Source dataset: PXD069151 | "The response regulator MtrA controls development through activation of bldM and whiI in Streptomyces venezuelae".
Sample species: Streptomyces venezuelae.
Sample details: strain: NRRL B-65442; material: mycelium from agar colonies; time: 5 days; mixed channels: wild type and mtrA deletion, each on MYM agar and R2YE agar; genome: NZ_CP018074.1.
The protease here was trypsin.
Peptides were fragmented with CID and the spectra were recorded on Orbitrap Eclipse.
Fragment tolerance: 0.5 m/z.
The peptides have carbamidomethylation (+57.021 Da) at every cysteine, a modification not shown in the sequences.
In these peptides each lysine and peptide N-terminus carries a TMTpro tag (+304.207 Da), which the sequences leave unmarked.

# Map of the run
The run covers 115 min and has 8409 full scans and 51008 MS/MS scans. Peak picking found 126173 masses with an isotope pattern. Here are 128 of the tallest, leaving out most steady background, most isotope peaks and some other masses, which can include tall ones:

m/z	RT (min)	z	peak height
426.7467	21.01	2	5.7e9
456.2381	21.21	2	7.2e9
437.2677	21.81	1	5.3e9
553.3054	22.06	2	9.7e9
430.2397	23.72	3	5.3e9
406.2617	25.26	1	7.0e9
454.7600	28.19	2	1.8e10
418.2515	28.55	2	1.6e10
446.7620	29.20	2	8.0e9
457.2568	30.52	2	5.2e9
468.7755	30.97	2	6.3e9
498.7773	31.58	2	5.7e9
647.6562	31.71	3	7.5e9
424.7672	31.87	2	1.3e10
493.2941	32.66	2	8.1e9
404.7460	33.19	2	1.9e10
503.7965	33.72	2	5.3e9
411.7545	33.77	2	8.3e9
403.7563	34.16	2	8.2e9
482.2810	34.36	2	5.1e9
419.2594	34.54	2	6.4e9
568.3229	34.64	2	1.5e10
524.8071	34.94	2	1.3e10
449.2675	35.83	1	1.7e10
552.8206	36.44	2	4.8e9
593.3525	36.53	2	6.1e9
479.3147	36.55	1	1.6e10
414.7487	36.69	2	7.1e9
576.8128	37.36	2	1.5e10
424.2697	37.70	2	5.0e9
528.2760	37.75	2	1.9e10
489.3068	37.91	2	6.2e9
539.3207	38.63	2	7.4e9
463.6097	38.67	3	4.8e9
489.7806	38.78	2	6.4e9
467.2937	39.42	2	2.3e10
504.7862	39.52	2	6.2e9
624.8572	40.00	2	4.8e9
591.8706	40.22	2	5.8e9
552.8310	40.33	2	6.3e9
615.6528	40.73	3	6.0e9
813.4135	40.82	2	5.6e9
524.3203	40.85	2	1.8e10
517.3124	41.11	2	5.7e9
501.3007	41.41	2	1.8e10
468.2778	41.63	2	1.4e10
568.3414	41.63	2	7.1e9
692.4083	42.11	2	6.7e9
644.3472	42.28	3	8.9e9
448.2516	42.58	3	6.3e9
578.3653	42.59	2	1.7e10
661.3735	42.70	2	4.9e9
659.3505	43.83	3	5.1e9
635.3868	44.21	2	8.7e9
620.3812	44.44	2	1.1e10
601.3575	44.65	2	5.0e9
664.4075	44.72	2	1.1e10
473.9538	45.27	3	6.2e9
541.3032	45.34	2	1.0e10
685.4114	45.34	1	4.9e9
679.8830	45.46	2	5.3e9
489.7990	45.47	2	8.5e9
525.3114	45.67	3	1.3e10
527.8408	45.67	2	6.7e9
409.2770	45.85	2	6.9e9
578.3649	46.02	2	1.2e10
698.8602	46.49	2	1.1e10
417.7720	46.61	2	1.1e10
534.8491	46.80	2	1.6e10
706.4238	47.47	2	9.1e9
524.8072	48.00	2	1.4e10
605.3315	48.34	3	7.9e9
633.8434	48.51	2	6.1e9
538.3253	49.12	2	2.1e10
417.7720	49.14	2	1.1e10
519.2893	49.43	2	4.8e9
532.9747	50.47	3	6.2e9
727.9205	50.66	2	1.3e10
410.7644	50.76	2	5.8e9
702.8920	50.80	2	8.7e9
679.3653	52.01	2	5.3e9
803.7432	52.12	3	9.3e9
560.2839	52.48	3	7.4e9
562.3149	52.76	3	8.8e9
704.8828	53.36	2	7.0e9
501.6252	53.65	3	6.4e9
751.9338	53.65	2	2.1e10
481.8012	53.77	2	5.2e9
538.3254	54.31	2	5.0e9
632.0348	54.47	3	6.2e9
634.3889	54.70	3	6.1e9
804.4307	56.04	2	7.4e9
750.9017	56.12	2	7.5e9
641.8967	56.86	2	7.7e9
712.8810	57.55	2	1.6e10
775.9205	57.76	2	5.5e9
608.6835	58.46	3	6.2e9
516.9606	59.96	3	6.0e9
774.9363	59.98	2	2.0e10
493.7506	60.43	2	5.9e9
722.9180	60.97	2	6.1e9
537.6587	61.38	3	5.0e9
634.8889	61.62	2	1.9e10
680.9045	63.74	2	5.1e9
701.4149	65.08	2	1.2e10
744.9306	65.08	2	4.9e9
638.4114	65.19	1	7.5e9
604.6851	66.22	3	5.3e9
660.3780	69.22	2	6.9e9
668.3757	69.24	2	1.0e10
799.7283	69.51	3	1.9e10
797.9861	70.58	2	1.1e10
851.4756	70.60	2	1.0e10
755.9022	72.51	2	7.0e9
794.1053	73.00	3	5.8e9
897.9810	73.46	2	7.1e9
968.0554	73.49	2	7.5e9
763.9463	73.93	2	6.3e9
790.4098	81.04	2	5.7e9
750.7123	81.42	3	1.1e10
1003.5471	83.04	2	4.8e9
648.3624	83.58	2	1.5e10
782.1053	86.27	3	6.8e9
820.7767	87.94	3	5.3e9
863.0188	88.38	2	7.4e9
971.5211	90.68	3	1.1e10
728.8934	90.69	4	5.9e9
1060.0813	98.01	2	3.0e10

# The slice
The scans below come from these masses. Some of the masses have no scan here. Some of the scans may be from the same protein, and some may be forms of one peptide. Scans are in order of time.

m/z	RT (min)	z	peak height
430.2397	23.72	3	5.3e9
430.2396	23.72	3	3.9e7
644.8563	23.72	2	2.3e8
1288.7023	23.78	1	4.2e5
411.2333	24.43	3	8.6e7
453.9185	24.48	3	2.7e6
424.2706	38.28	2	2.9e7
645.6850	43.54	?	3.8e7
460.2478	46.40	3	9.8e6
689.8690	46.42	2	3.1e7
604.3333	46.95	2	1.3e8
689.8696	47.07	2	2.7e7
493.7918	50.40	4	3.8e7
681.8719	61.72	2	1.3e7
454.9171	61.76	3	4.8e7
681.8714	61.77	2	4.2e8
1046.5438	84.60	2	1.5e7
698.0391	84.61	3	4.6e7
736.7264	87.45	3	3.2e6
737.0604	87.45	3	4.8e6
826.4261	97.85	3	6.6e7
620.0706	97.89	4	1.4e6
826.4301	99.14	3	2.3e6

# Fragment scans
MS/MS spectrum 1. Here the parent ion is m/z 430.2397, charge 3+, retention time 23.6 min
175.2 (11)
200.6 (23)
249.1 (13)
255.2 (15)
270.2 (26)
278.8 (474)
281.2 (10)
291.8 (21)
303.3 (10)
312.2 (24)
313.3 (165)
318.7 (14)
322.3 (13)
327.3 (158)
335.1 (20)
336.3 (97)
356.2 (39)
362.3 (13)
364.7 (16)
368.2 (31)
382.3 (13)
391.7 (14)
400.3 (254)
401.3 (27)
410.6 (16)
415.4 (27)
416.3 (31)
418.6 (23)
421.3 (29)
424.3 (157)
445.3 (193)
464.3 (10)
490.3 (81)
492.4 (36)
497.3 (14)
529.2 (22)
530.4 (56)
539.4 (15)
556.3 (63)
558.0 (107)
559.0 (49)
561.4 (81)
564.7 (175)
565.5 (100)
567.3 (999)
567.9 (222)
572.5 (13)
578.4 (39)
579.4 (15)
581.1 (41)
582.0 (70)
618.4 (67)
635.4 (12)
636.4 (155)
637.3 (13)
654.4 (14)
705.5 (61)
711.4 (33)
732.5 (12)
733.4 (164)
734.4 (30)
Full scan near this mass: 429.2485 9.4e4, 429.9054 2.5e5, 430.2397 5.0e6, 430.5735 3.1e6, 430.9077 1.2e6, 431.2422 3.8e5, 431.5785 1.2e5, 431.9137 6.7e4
Explained peaks:
400.3	y4
200.6	y4++
556.3	y5 +R
278.8	y5++
336.3	y6++ +D
490.3	b3 +GAG
561.4	b4 +A
618.4	b5 +G
733.4	b6 +D
445.3	b7++ +R
558.0	b10++ +PAG
327.3	y6-H2O++
711.4	y7-NH3
424.3	p-H2O+++
401.3	y4 iso1
734.4	b6 iso1
Candidate sequences: {"GAGAGDRPAGR": "near certain"}

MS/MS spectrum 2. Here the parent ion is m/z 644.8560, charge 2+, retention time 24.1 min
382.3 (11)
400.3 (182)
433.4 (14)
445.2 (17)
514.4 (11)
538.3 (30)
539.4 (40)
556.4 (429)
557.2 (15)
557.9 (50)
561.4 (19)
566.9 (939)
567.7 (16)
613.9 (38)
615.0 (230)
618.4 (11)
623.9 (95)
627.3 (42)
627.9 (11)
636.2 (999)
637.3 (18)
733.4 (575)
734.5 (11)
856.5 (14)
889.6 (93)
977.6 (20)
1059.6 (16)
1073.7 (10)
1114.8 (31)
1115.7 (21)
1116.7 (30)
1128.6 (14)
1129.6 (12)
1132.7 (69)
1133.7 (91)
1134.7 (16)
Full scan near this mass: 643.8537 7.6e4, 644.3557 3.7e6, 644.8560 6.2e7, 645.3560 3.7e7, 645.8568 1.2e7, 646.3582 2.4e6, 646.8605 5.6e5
Same neutral mass as scan 1, in a different charge state. Shared peaks include scan 1's b5, b6, b10++, y4 and y5.
Explained peaks:
400.3	y4
556.4	y5 +R
618.4	b5
733.4	b6 +D
889.6	b7 +R
1114.8	b10 +PAG
557.9	b10++
538.3	y5-H2O
539.4	y5-NH3
636.2	p-H2O++
557.2	y5 iso1
734.5	b6 iso1
1115.7	b10 iso1
Candidate sequences: {"GAGAGDRPAGR": "near certain"}

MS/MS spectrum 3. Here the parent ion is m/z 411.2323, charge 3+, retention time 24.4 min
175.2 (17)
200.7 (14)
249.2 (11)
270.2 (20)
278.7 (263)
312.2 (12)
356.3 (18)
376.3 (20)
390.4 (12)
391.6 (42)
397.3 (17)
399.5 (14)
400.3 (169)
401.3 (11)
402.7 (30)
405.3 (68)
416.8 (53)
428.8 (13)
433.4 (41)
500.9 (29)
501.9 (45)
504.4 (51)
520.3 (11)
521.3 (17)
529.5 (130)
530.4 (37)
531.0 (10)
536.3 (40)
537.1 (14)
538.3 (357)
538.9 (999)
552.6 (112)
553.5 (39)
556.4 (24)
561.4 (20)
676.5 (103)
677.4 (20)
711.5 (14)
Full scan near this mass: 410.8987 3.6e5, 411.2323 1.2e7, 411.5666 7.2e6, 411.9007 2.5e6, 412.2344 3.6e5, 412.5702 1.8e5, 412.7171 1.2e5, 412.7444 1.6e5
Compared with scan 1, this peptide measures about 57.02 Da lighter. Recurring here: scan 1's y4, y5 and y5++. Moved by the same mass, divided by the ion's charge: that scan's b3 to 433.4 (b2 here), b4 to 504.4 (b3 here), b5 to 561.4 (b4 here), b6 to 676.5 (b5 here), b7++ to 416.8 (b6++ here).
Explained peaks:
400.3	y4
556.4	y5 +R
278.7	y5++
433.4	b2 +AG
504.4	b3 +A
561.4	b4 +G
676.5	b5 +D
416.8	b6++ +R
500.9	b8++ +PA
529.5	b9++ +G
401.3	y4 iso1
677.4	b5 iso1
Candidate sequences: {"AGAGDRPAGR": "near certain"}

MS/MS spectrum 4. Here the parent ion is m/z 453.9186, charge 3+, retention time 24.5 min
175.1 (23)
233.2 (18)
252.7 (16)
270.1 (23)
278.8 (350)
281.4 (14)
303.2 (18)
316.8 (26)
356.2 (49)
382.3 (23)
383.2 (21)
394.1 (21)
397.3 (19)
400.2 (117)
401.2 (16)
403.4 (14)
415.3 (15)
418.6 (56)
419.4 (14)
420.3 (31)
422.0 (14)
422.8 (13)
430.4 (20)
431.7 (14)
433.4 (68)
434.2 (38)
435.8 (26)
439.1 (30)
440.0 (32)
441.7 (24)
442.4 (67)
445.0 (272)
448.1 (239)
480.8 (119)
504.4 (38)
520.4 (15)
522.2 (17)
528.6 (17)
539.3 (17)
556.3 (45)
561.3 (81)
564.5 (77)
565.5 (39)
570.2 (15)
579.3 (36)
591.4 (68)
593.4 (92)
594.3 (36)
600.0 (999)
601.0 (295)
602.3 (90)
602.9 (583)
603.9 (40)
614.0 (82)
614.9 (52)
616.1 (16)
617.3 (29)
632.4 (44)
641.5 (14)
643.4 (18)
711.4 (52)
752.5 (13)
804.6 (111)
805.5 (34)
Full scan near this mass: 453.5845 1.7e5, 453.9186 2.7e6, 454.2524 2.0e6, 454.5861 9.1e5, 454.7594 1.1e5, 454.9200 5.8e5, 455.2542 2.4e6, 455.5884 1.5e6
Explained peaks:
175.1	y1 +R
400.2	y4 +PAG
556.3	y5 +R
278.8	y5++
504.4	b2 +AQ
561.3	b3 +G
632.4	b4 +A
804.6	b6 +GD
480.8	b7++ +R
593.4	b10++ +PAG
448.1	p-H2O+++
401.2	y4 iso1
805.5	b6 iso1
Candidate sequences: {"AQGAGDRPAGR": "near certain"}

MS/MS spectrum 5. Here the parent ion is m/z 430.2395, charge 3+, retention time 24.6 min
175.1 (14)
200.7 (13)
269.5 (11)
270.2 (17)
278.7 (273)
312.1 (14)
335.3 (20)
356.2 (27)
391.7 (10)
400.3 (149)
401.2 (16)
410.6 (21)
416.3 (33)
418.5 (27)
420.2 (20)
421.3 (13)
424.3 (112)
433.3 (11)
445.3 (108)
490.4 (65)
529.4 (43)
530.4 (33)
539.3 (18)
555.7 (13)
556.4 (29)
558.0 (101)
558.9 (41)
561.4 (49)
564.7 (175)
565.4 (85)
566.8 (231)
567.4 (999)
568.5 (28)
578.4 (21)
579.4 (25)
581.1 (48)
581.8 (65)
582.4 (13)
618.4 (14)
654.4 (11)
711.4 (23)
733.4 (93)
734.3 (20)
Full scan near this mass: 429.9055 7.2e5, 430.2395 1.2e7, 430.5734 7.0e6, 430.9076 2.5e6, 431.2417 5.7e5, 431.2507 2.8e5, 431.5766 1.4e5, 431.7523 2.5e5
Same precursor as scan 1. Recurring here: that scan's b4, b5, b6, b7++, b10++, y4, y5 and y5++.
Explained peaks:
400.3	y4
556.4	y5 +R
278.7	y5++
490.4	b3 +GAG
561.4	b4 +A
618.4	b5 +G
733.4	b6 +D
445.3	b7++ +R
529.4	b9++ +PA
558.0	b10++ +G
711.4	y7-NH3
424.3	p-H2O+++
401.2	y4 iso1
734.3	b6 iso1
Candidate sequences: {"GAGAGDRPAGR": "near certain"}

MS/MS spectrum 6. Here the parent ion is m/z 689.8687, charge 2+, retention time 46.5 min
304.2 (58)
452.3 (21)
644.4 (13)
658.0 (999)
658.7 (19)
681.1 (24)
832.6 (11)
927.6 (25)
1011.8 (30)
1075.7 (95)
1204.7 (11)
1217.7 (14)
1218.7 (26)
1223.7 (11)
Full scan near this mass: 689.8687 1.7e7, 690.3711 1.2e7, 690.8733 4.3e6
Explained peaks:
304.2	y2 +ER
927.6	y8
452.3	b1 +M[Oxidation]
832.6	b5
1075.7	b7 +QD
1204.7	b8 +E
681.1	p-H2O++
Candidate sequences: {"M[Oxidation]PALVQDER": "very likely"}

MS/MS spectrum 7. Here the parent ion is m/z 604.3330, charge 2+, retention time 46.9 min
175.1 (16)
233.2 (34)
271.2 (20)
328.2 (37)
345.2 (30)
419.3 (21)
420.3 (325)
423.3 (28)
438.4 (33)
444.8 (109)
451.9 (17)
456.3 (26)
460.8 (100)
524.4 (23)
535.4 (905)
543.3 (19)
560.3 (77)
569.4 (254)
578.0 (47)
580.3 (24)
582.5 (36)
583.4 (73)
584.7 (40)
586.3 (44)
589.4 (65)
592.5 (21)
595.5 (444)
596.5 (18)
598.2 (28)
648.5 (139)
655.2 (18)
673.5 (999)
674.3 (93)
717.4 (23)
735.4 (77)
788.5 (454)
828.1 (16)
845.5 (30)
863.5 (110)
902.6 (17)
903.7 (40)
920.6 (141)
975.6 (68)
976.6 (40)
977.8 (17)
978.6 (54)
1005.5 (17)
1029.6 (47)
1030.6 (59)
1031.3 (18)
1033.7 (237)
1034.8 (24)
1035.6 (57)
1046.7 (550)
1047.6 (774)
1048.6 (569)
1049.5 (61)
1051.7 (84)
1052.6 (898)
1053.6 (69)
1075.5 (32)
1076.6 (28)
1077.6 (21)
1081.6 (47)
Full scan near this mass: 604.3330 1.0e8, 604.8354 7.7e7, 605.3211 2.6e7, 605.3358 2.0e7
Explained peaks:
345.2	y3 +GLR
673.5	y6 +ISQ
788.5	y7 +D
420.3	b1 +D
535.4	b2 +D
648.5	b3 +I
735.4	b4 +S
863.5	b5 +Q
920.6	b6 +G
1033.7	b7 +L
271.2	y2-NH3
456.3	y4-NH3
717.4	b4-H2O
845.5	b5-H2O
902.6	b6-H2O
903.7	b6-NH3
595.5	p-H2O++
1034.8	b7 iso1
Candidate sequences: {"DDISQGLR": "near certain"}

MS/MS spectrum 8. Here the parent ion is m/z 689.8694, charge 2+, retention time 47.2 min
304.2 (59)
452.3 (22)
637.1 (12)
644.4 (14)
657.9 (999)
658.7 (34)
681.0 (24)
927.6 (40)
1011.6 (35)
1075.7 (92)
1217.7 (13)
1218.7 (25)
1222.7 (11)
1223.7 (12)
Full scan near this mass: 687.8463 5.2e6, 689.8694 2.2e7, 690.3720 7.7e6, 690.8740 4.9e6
Same precursor as scan 6. Recurring here: scan 6's b1, b7, y2 and y8.
Explained peaks:
304.2	y2 +ER
927.6	y8
452.3	b1 +M[Oxidation]
1075.7	b7
681.0	p-H2O++
Candidate sequences: {"M[Oxidation]PALVQDER": "toss-up"}

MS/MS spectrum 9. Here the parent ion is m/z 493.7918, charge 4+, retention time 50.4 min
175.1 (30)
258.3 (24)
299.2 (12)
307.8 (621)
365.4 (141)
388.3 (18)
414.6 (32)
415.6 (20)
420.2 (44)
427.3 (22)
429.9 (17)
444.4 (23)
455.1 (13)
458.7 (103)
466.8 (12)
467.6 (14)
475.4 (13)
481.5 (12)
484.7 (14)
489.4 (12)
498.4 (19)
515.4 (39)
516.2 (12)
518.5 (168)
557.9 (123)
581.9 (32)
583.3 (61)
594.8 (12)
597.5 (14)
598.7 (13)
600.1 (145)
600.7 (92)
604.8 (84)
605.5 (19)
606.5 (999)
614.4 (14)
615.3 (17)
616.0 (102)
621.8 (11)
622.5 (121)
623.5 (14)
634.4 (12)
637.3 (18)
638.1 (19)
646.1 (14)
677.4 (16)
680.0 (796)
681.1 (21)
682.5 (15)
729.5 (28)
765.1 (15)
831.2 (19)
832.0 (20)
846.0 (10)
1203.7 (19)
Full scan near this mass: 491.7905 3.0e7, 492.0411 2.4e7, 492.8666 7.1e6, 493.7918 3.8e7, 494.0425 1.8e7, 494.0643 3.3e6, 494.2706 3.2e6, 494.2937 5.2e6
Explained peaks:
175.1	y1 +R
444.4	y3 +IR
515.4	y4 +A
258.3	y4++
307.8	y5++ +V
729.5	y6 +D
365.4	y6++
518.5	y10+++
420.2	b1 +D
583.3	b2 +Y
557.9	b4++ +VK
622.5	b5++ +E
680.0	b6++ +D
600.1	b10+++
427.3	y3-NH3
Candidate sequences: {"DYVKEDVAIRR": "near certain"}

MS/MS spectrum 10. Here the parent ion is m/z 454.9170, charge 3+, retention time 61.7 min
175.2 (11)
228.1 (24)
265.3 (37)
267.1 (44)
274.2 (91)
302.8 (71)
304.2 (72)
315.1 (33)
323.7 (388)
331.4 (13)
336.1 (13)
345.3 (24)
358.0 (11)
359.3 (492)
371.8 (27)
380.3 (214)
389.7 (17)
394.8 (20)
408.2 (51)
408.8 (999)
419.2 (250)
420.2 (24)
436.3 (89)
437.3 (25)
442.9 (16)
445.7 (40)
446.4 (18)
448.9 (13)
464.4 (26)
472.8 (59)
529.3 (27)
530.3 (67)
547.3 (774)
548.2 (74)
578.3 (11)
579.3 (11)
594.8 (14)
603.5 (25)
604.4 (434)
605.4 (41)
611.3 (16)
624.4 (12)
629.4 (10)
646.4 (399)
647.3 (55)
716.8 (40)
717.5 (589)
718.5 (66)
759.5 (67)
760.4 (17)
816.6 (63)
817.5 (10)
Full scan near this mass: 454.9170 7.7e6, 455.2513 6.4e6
Against scan 6, this peptide measures about 15.99 Da lighter. Shared peaks include that scan's y2. Shifted by that mass: scan 6's b1 to 436.3, b5 to 816.6.
Explained peaks:
304.2	y2 +ER
419.2	y3 +D
547.3	y4 +Q
274.2	y4++
646.4	y5 +V
323.7	y5++
759.5	y6 +L
380.3	y6++
436.3	b1 +M
604.4	b3 +PA
717.5	b4 +L
359.3	b4++
816.6	b5 +V
408.8	b5++
472.8	b6++ +Q
529.3	y4-H2O
408.2	a1
420.2	y3 iso1
437.3	b1 iso1
548.2	y4 iso1
605.4	b3 iso1
647.3	y5 iso1
718.5	b4 iso1
760.4	y6 iso1
817.5	b5 iso1
Candidate sequences: {"MPALVQDER": "near certain"}

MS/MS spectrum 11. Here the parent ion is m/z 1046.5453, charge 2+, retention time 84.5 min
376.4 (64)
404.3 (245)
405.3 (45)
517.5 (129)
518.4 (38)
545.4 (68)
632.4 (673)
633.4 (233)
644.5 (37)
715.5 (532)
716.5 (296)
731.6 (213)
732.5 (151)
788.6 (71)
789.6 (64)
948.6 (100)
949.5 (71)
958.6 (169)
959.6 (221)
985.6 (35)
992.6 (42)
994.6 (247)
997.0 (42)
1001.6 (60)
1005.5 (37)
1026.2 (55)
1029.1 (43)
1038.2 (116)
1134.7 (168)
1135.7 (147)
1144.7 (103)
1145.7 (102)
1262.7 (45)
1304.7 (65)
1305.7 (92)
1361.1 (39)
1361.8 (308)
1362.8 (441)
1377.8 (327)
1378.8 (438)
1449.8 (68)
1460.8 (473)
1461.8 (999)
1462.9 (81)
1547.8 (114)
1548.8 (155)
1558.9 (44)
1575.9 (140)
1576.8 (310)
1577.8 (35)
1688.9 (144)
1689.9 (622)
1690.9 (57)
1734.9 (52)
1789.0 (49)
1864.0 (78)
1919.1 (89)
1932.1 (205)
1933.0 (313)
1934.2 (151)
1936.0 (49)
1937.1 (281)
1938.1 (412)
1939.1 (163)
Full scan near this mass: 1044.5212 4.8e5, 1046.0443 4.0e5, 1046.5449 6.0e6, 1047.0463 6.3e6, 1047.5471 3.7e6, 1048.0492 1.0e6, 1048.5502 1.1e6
Explained peaks:
545.4	y4
644.5	y5 +V
715.5	y6 +A
958.6	y9 +GAD
1144.7	y11 +GE
1304.7	y12 +C
1361.8	y13 +G
1460.8	y14 +V
1575.9	y15 +D
1688.9	y16 +L
404.3	b1 +V
517.5	b2 +L
632.4	b3 +D
731.6	b4 +V
788.6	b5 +G
948.6	b6 +C
1005.5	b7 +G
1134.7	b8 +E
1262.7	b10 +GA
1377.8	b11 +D
1547.8	b13 +AV
1558.9	y15-NH3
376.4	a1
405.3	b1 iso1
518.4	b2 iso1
633.4	b3 iso1
716.5	y6 iso1
949.5	b6 iso1
1135.7	b8 iso1
Candidate sequences: {"VLDVGCGEGADAVWLAR": "near certain"}

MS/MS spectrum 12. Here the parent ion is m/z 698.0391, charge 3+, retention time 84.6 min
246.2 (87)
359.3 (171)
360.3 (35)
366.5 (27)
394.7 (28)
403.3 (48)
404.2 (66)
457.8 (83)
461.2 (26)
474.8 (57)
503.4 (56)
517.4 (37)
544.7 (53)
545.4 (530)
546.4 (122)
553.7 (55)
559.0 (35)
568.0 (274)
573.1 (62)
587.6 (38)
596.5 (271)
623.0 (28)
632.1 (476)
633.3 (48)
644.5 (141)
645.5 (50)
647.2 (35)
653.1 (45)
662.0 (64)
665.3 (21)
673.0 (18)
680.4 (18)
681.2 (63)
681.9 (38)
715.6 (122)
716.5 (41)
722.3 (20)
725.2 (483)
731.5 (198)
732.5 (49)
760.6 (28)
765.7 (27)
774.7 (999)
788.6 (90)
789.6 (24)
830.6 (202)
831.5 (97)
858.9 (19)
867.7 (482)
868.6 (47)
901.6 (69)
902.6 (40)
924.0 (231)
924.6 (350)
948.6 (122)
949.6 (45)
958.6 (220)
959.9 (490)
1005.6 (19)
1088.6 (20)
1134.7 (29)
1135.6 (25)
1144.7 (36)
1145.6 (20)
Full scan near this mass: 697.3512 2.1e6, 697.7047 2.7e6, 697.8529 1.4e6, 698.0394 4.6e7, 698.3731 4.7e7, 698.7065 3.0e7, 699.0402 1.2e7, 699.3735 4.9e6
The same neutral mass as scan 11, at another charge and at about the same time. Shared peaks include scan 11's b6, b7, b8, y4, y5, y6, y9 and y11.
Explained peaks:
246.2	y2 +AR
359.3	y3 +L
545.4	y4 +W
644.5	y5 +V
715.6	y6 +A
830.6	y7 +D
901.6	y8 +A
958.6	y9 +G
1144.7	y11 +GE
573.1	y11++
404.2	b1 +V
517.4	b2 +L
731.5	b4 +DV
948.6	b6 +GC
1005.6	b7 +G
1134.7	b8 +E
568.0	b8++
596.5	b9++ +G
632.1	b10++ +A
725.2	b12++ +DA
774.7	b13++ +V
867.7	b14++ +W
924.0	b15++ +L
959.9	b16++ +A
559.0	b8-H2O++
623.0	b10-H2O++
760.6	a5
788.6	b5 or y15++
360.3	y3 iso1
546.4	y4 iso1
645.5	y5 iso1
716.5	y6 iso1
732.5	b4 iso1
831.5	y7 iso1
902.6	y8 iso1
949.6	b6 iso1
1135.6	b8 iso1
1145.6	y11 iso1
Candidate sequences: {"VLDVGCGEGADAVWLAR": "very likely"}

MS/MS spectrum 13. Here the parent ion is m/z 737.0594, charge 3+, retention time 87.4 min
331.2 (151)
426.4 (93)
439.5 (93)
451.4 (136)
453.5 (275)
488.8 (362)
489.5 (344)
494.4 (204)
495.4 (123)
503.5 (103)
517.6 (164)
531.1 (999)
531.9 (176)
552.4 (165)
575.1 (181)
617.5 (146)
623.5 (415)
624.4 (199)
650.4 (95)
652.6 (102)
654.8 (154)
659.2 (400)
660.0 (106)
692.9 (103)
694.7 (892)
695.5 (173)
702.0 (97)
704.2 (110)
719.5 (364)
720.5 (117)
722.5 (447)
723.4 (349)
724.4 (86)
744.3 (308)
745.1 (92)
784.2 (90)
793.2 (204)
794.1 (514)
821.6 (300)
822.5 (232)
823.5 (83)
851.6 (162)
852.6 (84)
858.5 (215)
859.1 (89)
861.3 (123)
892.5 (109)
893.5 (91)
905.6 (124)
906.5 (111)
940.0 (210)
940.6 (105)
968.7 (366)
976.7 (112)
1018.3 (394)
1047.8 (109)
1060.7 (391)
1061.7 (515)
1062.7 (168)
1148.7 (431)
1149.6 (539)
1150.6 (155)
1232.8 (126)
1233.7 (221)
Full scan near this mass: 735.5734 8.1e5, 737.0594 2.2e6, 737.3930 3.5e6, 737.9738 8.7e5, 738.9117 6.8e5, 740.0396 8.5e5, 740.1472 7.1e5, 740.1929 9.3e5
Explained peaks:
331.2	y3 +GVR
494.4	y4 +Y
722.5	y6 +VE
821.6	y7 +V
892.5	y8 +A
1060.7	y10 +PA
531.1	y10++
1232.8	y12 +GD
652.6	y13++ +A
503.5	b2 +VV
719.5	b4 +TD
905.6	b5 +W
976.7	b6 +A
1148.7	b8 +GD
659.2	b10++ +PA
694.7	b11++ +A
744.3	b12++ +V
623.5	y5 or b9++
720.5	b4 iso1
Candidate sequences: {"VVTDWAGDPAAVVEYGVR isolated at M+1": "near certain"}

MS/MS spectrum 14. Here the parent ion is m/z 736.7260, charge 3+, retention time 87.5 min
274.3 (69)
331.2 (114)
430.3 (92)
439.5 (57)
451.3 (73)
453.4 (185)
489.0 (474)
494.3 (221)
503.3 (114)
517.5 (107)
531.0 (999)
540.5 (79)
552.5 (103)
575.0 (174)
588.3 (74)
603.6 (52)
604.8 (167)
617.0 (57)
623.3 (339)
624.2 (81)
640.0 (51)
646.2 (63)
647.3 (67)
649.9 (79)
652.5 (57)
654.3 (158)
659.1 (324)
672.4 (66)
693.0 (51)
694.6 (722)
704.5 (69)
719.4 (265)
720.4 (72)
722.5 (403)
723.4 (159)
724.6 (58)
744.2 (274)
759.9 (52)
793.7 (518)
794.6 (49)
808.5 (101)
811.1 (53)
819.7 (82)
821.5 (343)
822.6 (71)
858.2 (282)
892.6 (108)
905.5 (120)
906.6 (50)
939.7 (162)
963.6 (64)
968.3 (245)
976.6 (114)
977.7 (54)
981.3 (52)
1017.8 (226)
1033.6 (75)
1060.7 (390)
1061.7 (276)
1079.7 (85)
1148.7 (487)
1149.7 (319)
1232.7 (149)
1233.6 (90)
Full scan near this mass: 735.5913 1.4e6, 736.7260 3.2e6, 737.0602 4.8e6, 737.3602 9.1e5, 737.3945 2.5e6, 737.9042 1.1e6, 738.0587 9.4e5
Explained peaks:
274.3	y2 +VR
331.2	y3 +G
494.3	y4 +Y
623.3	y5 +E
722.5	y6 +V
821.5	y7 +V
892.6	y8 +A
963.6	y9 +A
1060.7	y10 +P
531.0	y10++
588.3	y11++ +D
1232.7	y12 +G
617.0	y12++
652.5	y13++ +A
503.3	b2 +VV
719.4	b4 +TD
905.5	b5 +W
453.4	b5++
976.6	b6 +A
489.0	b6++
1033.6	b7 +G
517.5	b7++
1148.7	b8 +D
575.0	b8++
659.1	b10++ +PA
694.6	b11++ +A
744.2	b12++ +V
793.7	b13++ +V
858.2	b14++ +E
939.7	b15++ +Y
968.3	b16++ +G
1017.8	b17++ +V
704.5	y6-H2O
649.9	b10-H2O++
624.2	y5 iso1
720.4	b4 iso1
723.4	y6 iso1
822.6	y7 iso1
906.6	b5 iso1
977.7	b6 iso1
1061.7	y10 iso1
1149.7	b8 iso1
1233.6	y12 iso1
Candidate sequences: {"VVTDWAGDPAAVVEYGVR": "near certain"}

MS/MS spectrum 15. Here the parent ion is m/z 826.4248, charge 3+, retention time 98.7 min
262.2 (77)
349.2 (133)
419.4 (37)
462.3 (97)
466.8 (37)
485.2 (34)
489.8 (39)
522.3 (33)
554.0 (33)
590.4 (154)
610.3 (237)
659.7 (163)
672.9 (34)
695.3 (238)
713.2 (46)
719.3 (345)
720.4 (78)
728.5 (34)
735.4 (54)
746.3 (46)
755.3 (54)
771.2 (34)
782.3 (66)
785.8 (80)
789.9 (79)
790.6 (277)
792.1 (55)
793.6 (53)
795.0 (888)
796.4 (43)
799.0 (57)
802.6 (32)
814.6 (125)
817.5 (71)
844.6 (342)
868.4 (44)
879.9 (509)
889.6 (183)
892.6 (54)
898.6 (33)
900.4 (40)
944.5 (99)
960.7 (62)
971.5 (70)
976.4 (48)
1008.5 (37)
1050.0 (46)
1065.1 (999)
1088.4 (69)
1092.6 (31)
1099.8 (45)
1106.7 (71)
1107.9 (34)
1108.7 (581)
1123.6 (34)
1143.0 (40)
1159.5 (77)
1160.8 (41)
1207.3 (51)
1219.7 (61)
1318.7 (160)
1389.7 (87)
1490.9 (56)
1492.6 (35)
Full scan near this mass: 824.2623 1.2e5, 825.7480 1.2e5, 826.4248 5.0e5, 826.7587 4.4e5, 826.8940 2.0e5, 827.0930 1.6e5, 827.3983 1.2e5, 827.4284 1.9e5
Explained peaks:
262.2	y2 +SR
349.2	y3 +S
462.3	y4 +L
590.4	y5 +Q
719.3	y6 +E
790.6	y7 +A
889.6	y8 +V
960.7	y9 +A
419.4	b1 +N
1106.7	b7
1219.7	b8 +L
610.3	b8++
1318.7	b9 +V
1389.7	b10 +A
695.3	b10++
795.0	b12++ +QA
844.6	b13++ +V
879.9	b14++ +A
944.5	b15++ +E
1008.5	b16++ +Q
1065.1	b17++ +L
1108.7	b18++ +S
785.8	y15++ or b12-H2O++
720.4	y6 iso1
1107.9	b7 iso1
Candidate sequences: {"NPEM[Oxidation]DAQLVAQAVAEQLSSR": "near certain"}

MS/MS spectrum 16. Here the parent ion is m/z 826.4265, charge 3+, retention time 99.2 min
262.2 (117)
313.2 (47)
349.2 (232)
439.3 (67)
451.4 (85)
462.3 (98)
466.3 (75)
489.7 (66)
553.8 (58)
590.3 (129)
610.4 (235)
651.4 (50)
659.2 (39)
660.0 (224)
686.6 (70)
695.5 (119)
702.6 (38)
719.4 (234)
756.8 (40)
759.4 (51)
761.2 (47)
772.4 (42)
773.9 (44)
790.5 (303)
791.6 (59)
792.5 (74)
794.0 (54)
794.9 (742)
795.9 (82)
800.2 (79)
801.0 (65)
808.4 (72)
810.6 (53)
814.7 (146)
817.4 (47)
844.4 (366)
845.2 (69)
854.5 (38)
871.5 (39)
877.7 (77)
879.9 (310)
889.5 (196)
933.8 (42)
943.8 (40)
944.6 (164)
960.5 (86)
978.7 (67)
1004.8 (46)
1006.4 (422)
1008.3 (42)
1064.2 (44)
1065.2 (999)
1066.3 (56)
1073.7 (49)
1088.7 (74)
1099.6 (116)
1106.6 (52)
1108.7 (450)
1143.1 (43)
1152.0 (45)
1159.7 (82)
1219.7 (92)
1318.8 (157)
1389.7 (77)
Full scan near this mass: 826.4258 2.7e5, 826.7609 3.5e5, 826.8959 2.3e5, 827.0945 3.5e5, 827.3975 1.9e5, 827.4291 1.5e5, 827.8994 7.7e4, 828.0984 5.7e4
The same precursor as scan 15. Shared peaks include that scan's y2, y3, y4, y5, y6, y7, y8 and y9.
Explained peaks:
262.2	y2 +SR
349.2	y3 +S
462.3	y4 +L
590.3	y5 +Q
719.4	y6 +E
790.5	y7 +A
889.5	y8 +V
960.5	y9 +A
1088.7	y10 +Q
1159.7	y11 +A
792.5	b4
1106.6	b7 +DAQ
1219.7	b8 +L
610.4	b8++
1318.8	b9 +V
660.0	b9++
1389.7	b10 +A
695.5	b10++
759.4	b11++ +Q
794.9	b12++ +A
844.4	b13++ +V
879.9	b14++ +A
944.6	b15++ +E
1065.2	b17++ +QL
1108.7	b18++ +S
772.4	y7-H2O
1099.6	b18-H2O++
791.6	y7 iso1
Candidate sequences: {"NPEM[Oxidation]DAQLVAQAVAEQLSSR": "near certain"}

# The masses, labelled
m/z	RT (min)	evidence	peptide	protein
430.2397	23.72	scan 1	GAGAGDRPAGR	rpsC
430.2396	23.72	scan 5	GAGAGDRPAGR	rpsC
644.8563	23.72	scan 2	GAGAGDRPAGR	rpsC
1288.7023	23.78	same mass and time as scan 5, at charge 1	GAGAGDRPAGR	rpsC
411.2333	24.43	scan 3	AGAGDRPAGR	rpsC
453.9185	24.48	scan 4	AQGAGDRPAGR	a variant or close relative of rpsC
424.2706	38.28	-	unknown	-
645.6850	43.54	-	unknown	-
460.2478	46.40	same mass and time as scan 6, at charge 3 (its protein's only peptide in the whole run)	M[Oxidation]PALVQDER	Aldehyde dehydrogenase (A0A5P2BH37) (rests on one peptide)
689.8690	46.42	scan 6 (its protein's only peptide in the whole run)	M[Oxidation]PALVQDER	Aldehyde dehydrogenase (A0A5P2BH37) (rests on one peptide)
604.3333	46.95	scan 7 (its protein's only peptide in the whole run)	DDISQGLR	mviN (rests on one peptide)
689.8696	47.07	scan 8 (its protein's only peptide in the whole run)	M[Oxidation]PALVQDER (uncertain)	Aldehyde dehydrogenase (A0A5P2BH37), if the peptide is right (rests on one peptide)
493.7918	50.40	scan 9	DYVKEDVAIRR	rpsC
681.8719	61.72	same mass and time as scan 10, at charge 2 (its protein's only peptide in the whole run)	MPALVQDER	Aldehyde dehydrogenase (A0A5P2BH37) (rests on one peptide)
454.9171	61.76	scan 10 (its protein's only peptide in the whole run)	MPALVQDER	Aldehyde dehydrogenase (A0A5P2BH37) (rests on one peptide)
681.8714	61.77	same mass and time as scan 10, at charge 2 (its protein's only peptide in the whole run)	MPALVQDER	Aldehyde dehydrogenase (A0A5P2BH37) (rests on one peptide)
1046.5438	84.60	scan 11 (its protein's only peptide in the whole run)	VLDVGCGEGADAVWLAR	Methyltransferase type 11 (A0A5P2B0X0) (rests on one peptide)
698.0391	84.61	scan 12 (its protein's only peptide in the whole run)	VLDVGCGEGADAVWLAR	Methyltransferase type 11 (A0A5P2B0X0) (rests on one peptide)
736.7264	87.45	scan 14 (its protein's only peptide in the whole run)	VVTDWAGDPAAVVEYGVR	Dehydratase (A0A5P2AQP4) (rests on one peptide)
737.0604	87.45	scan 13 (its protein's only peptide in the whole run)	VVTDWAGDPAAVVEYGVR isolated at M+1	Dehydratase (A0A5P2AQP4) (rests on one peptide)
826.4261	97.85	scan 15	NPEM[Oxidation]DAQLVAQAVAEQLSSR	rpsC
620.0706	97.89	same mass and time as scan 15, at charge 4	NPEM[Oxidation]DAQLVAQAVAEQLSSR	rpsC
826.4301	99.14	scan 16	NPEM[Oxidation]DAQLVAQAVAEQLSSR	rpsC

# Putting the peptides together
- Scans 1, 2, 3, 4, 5, 9, 15 and 16: 5 peptides of Small ribosomal subunit protein uS3 (rpsC, A0A5P2A8I4) or of its close relatives.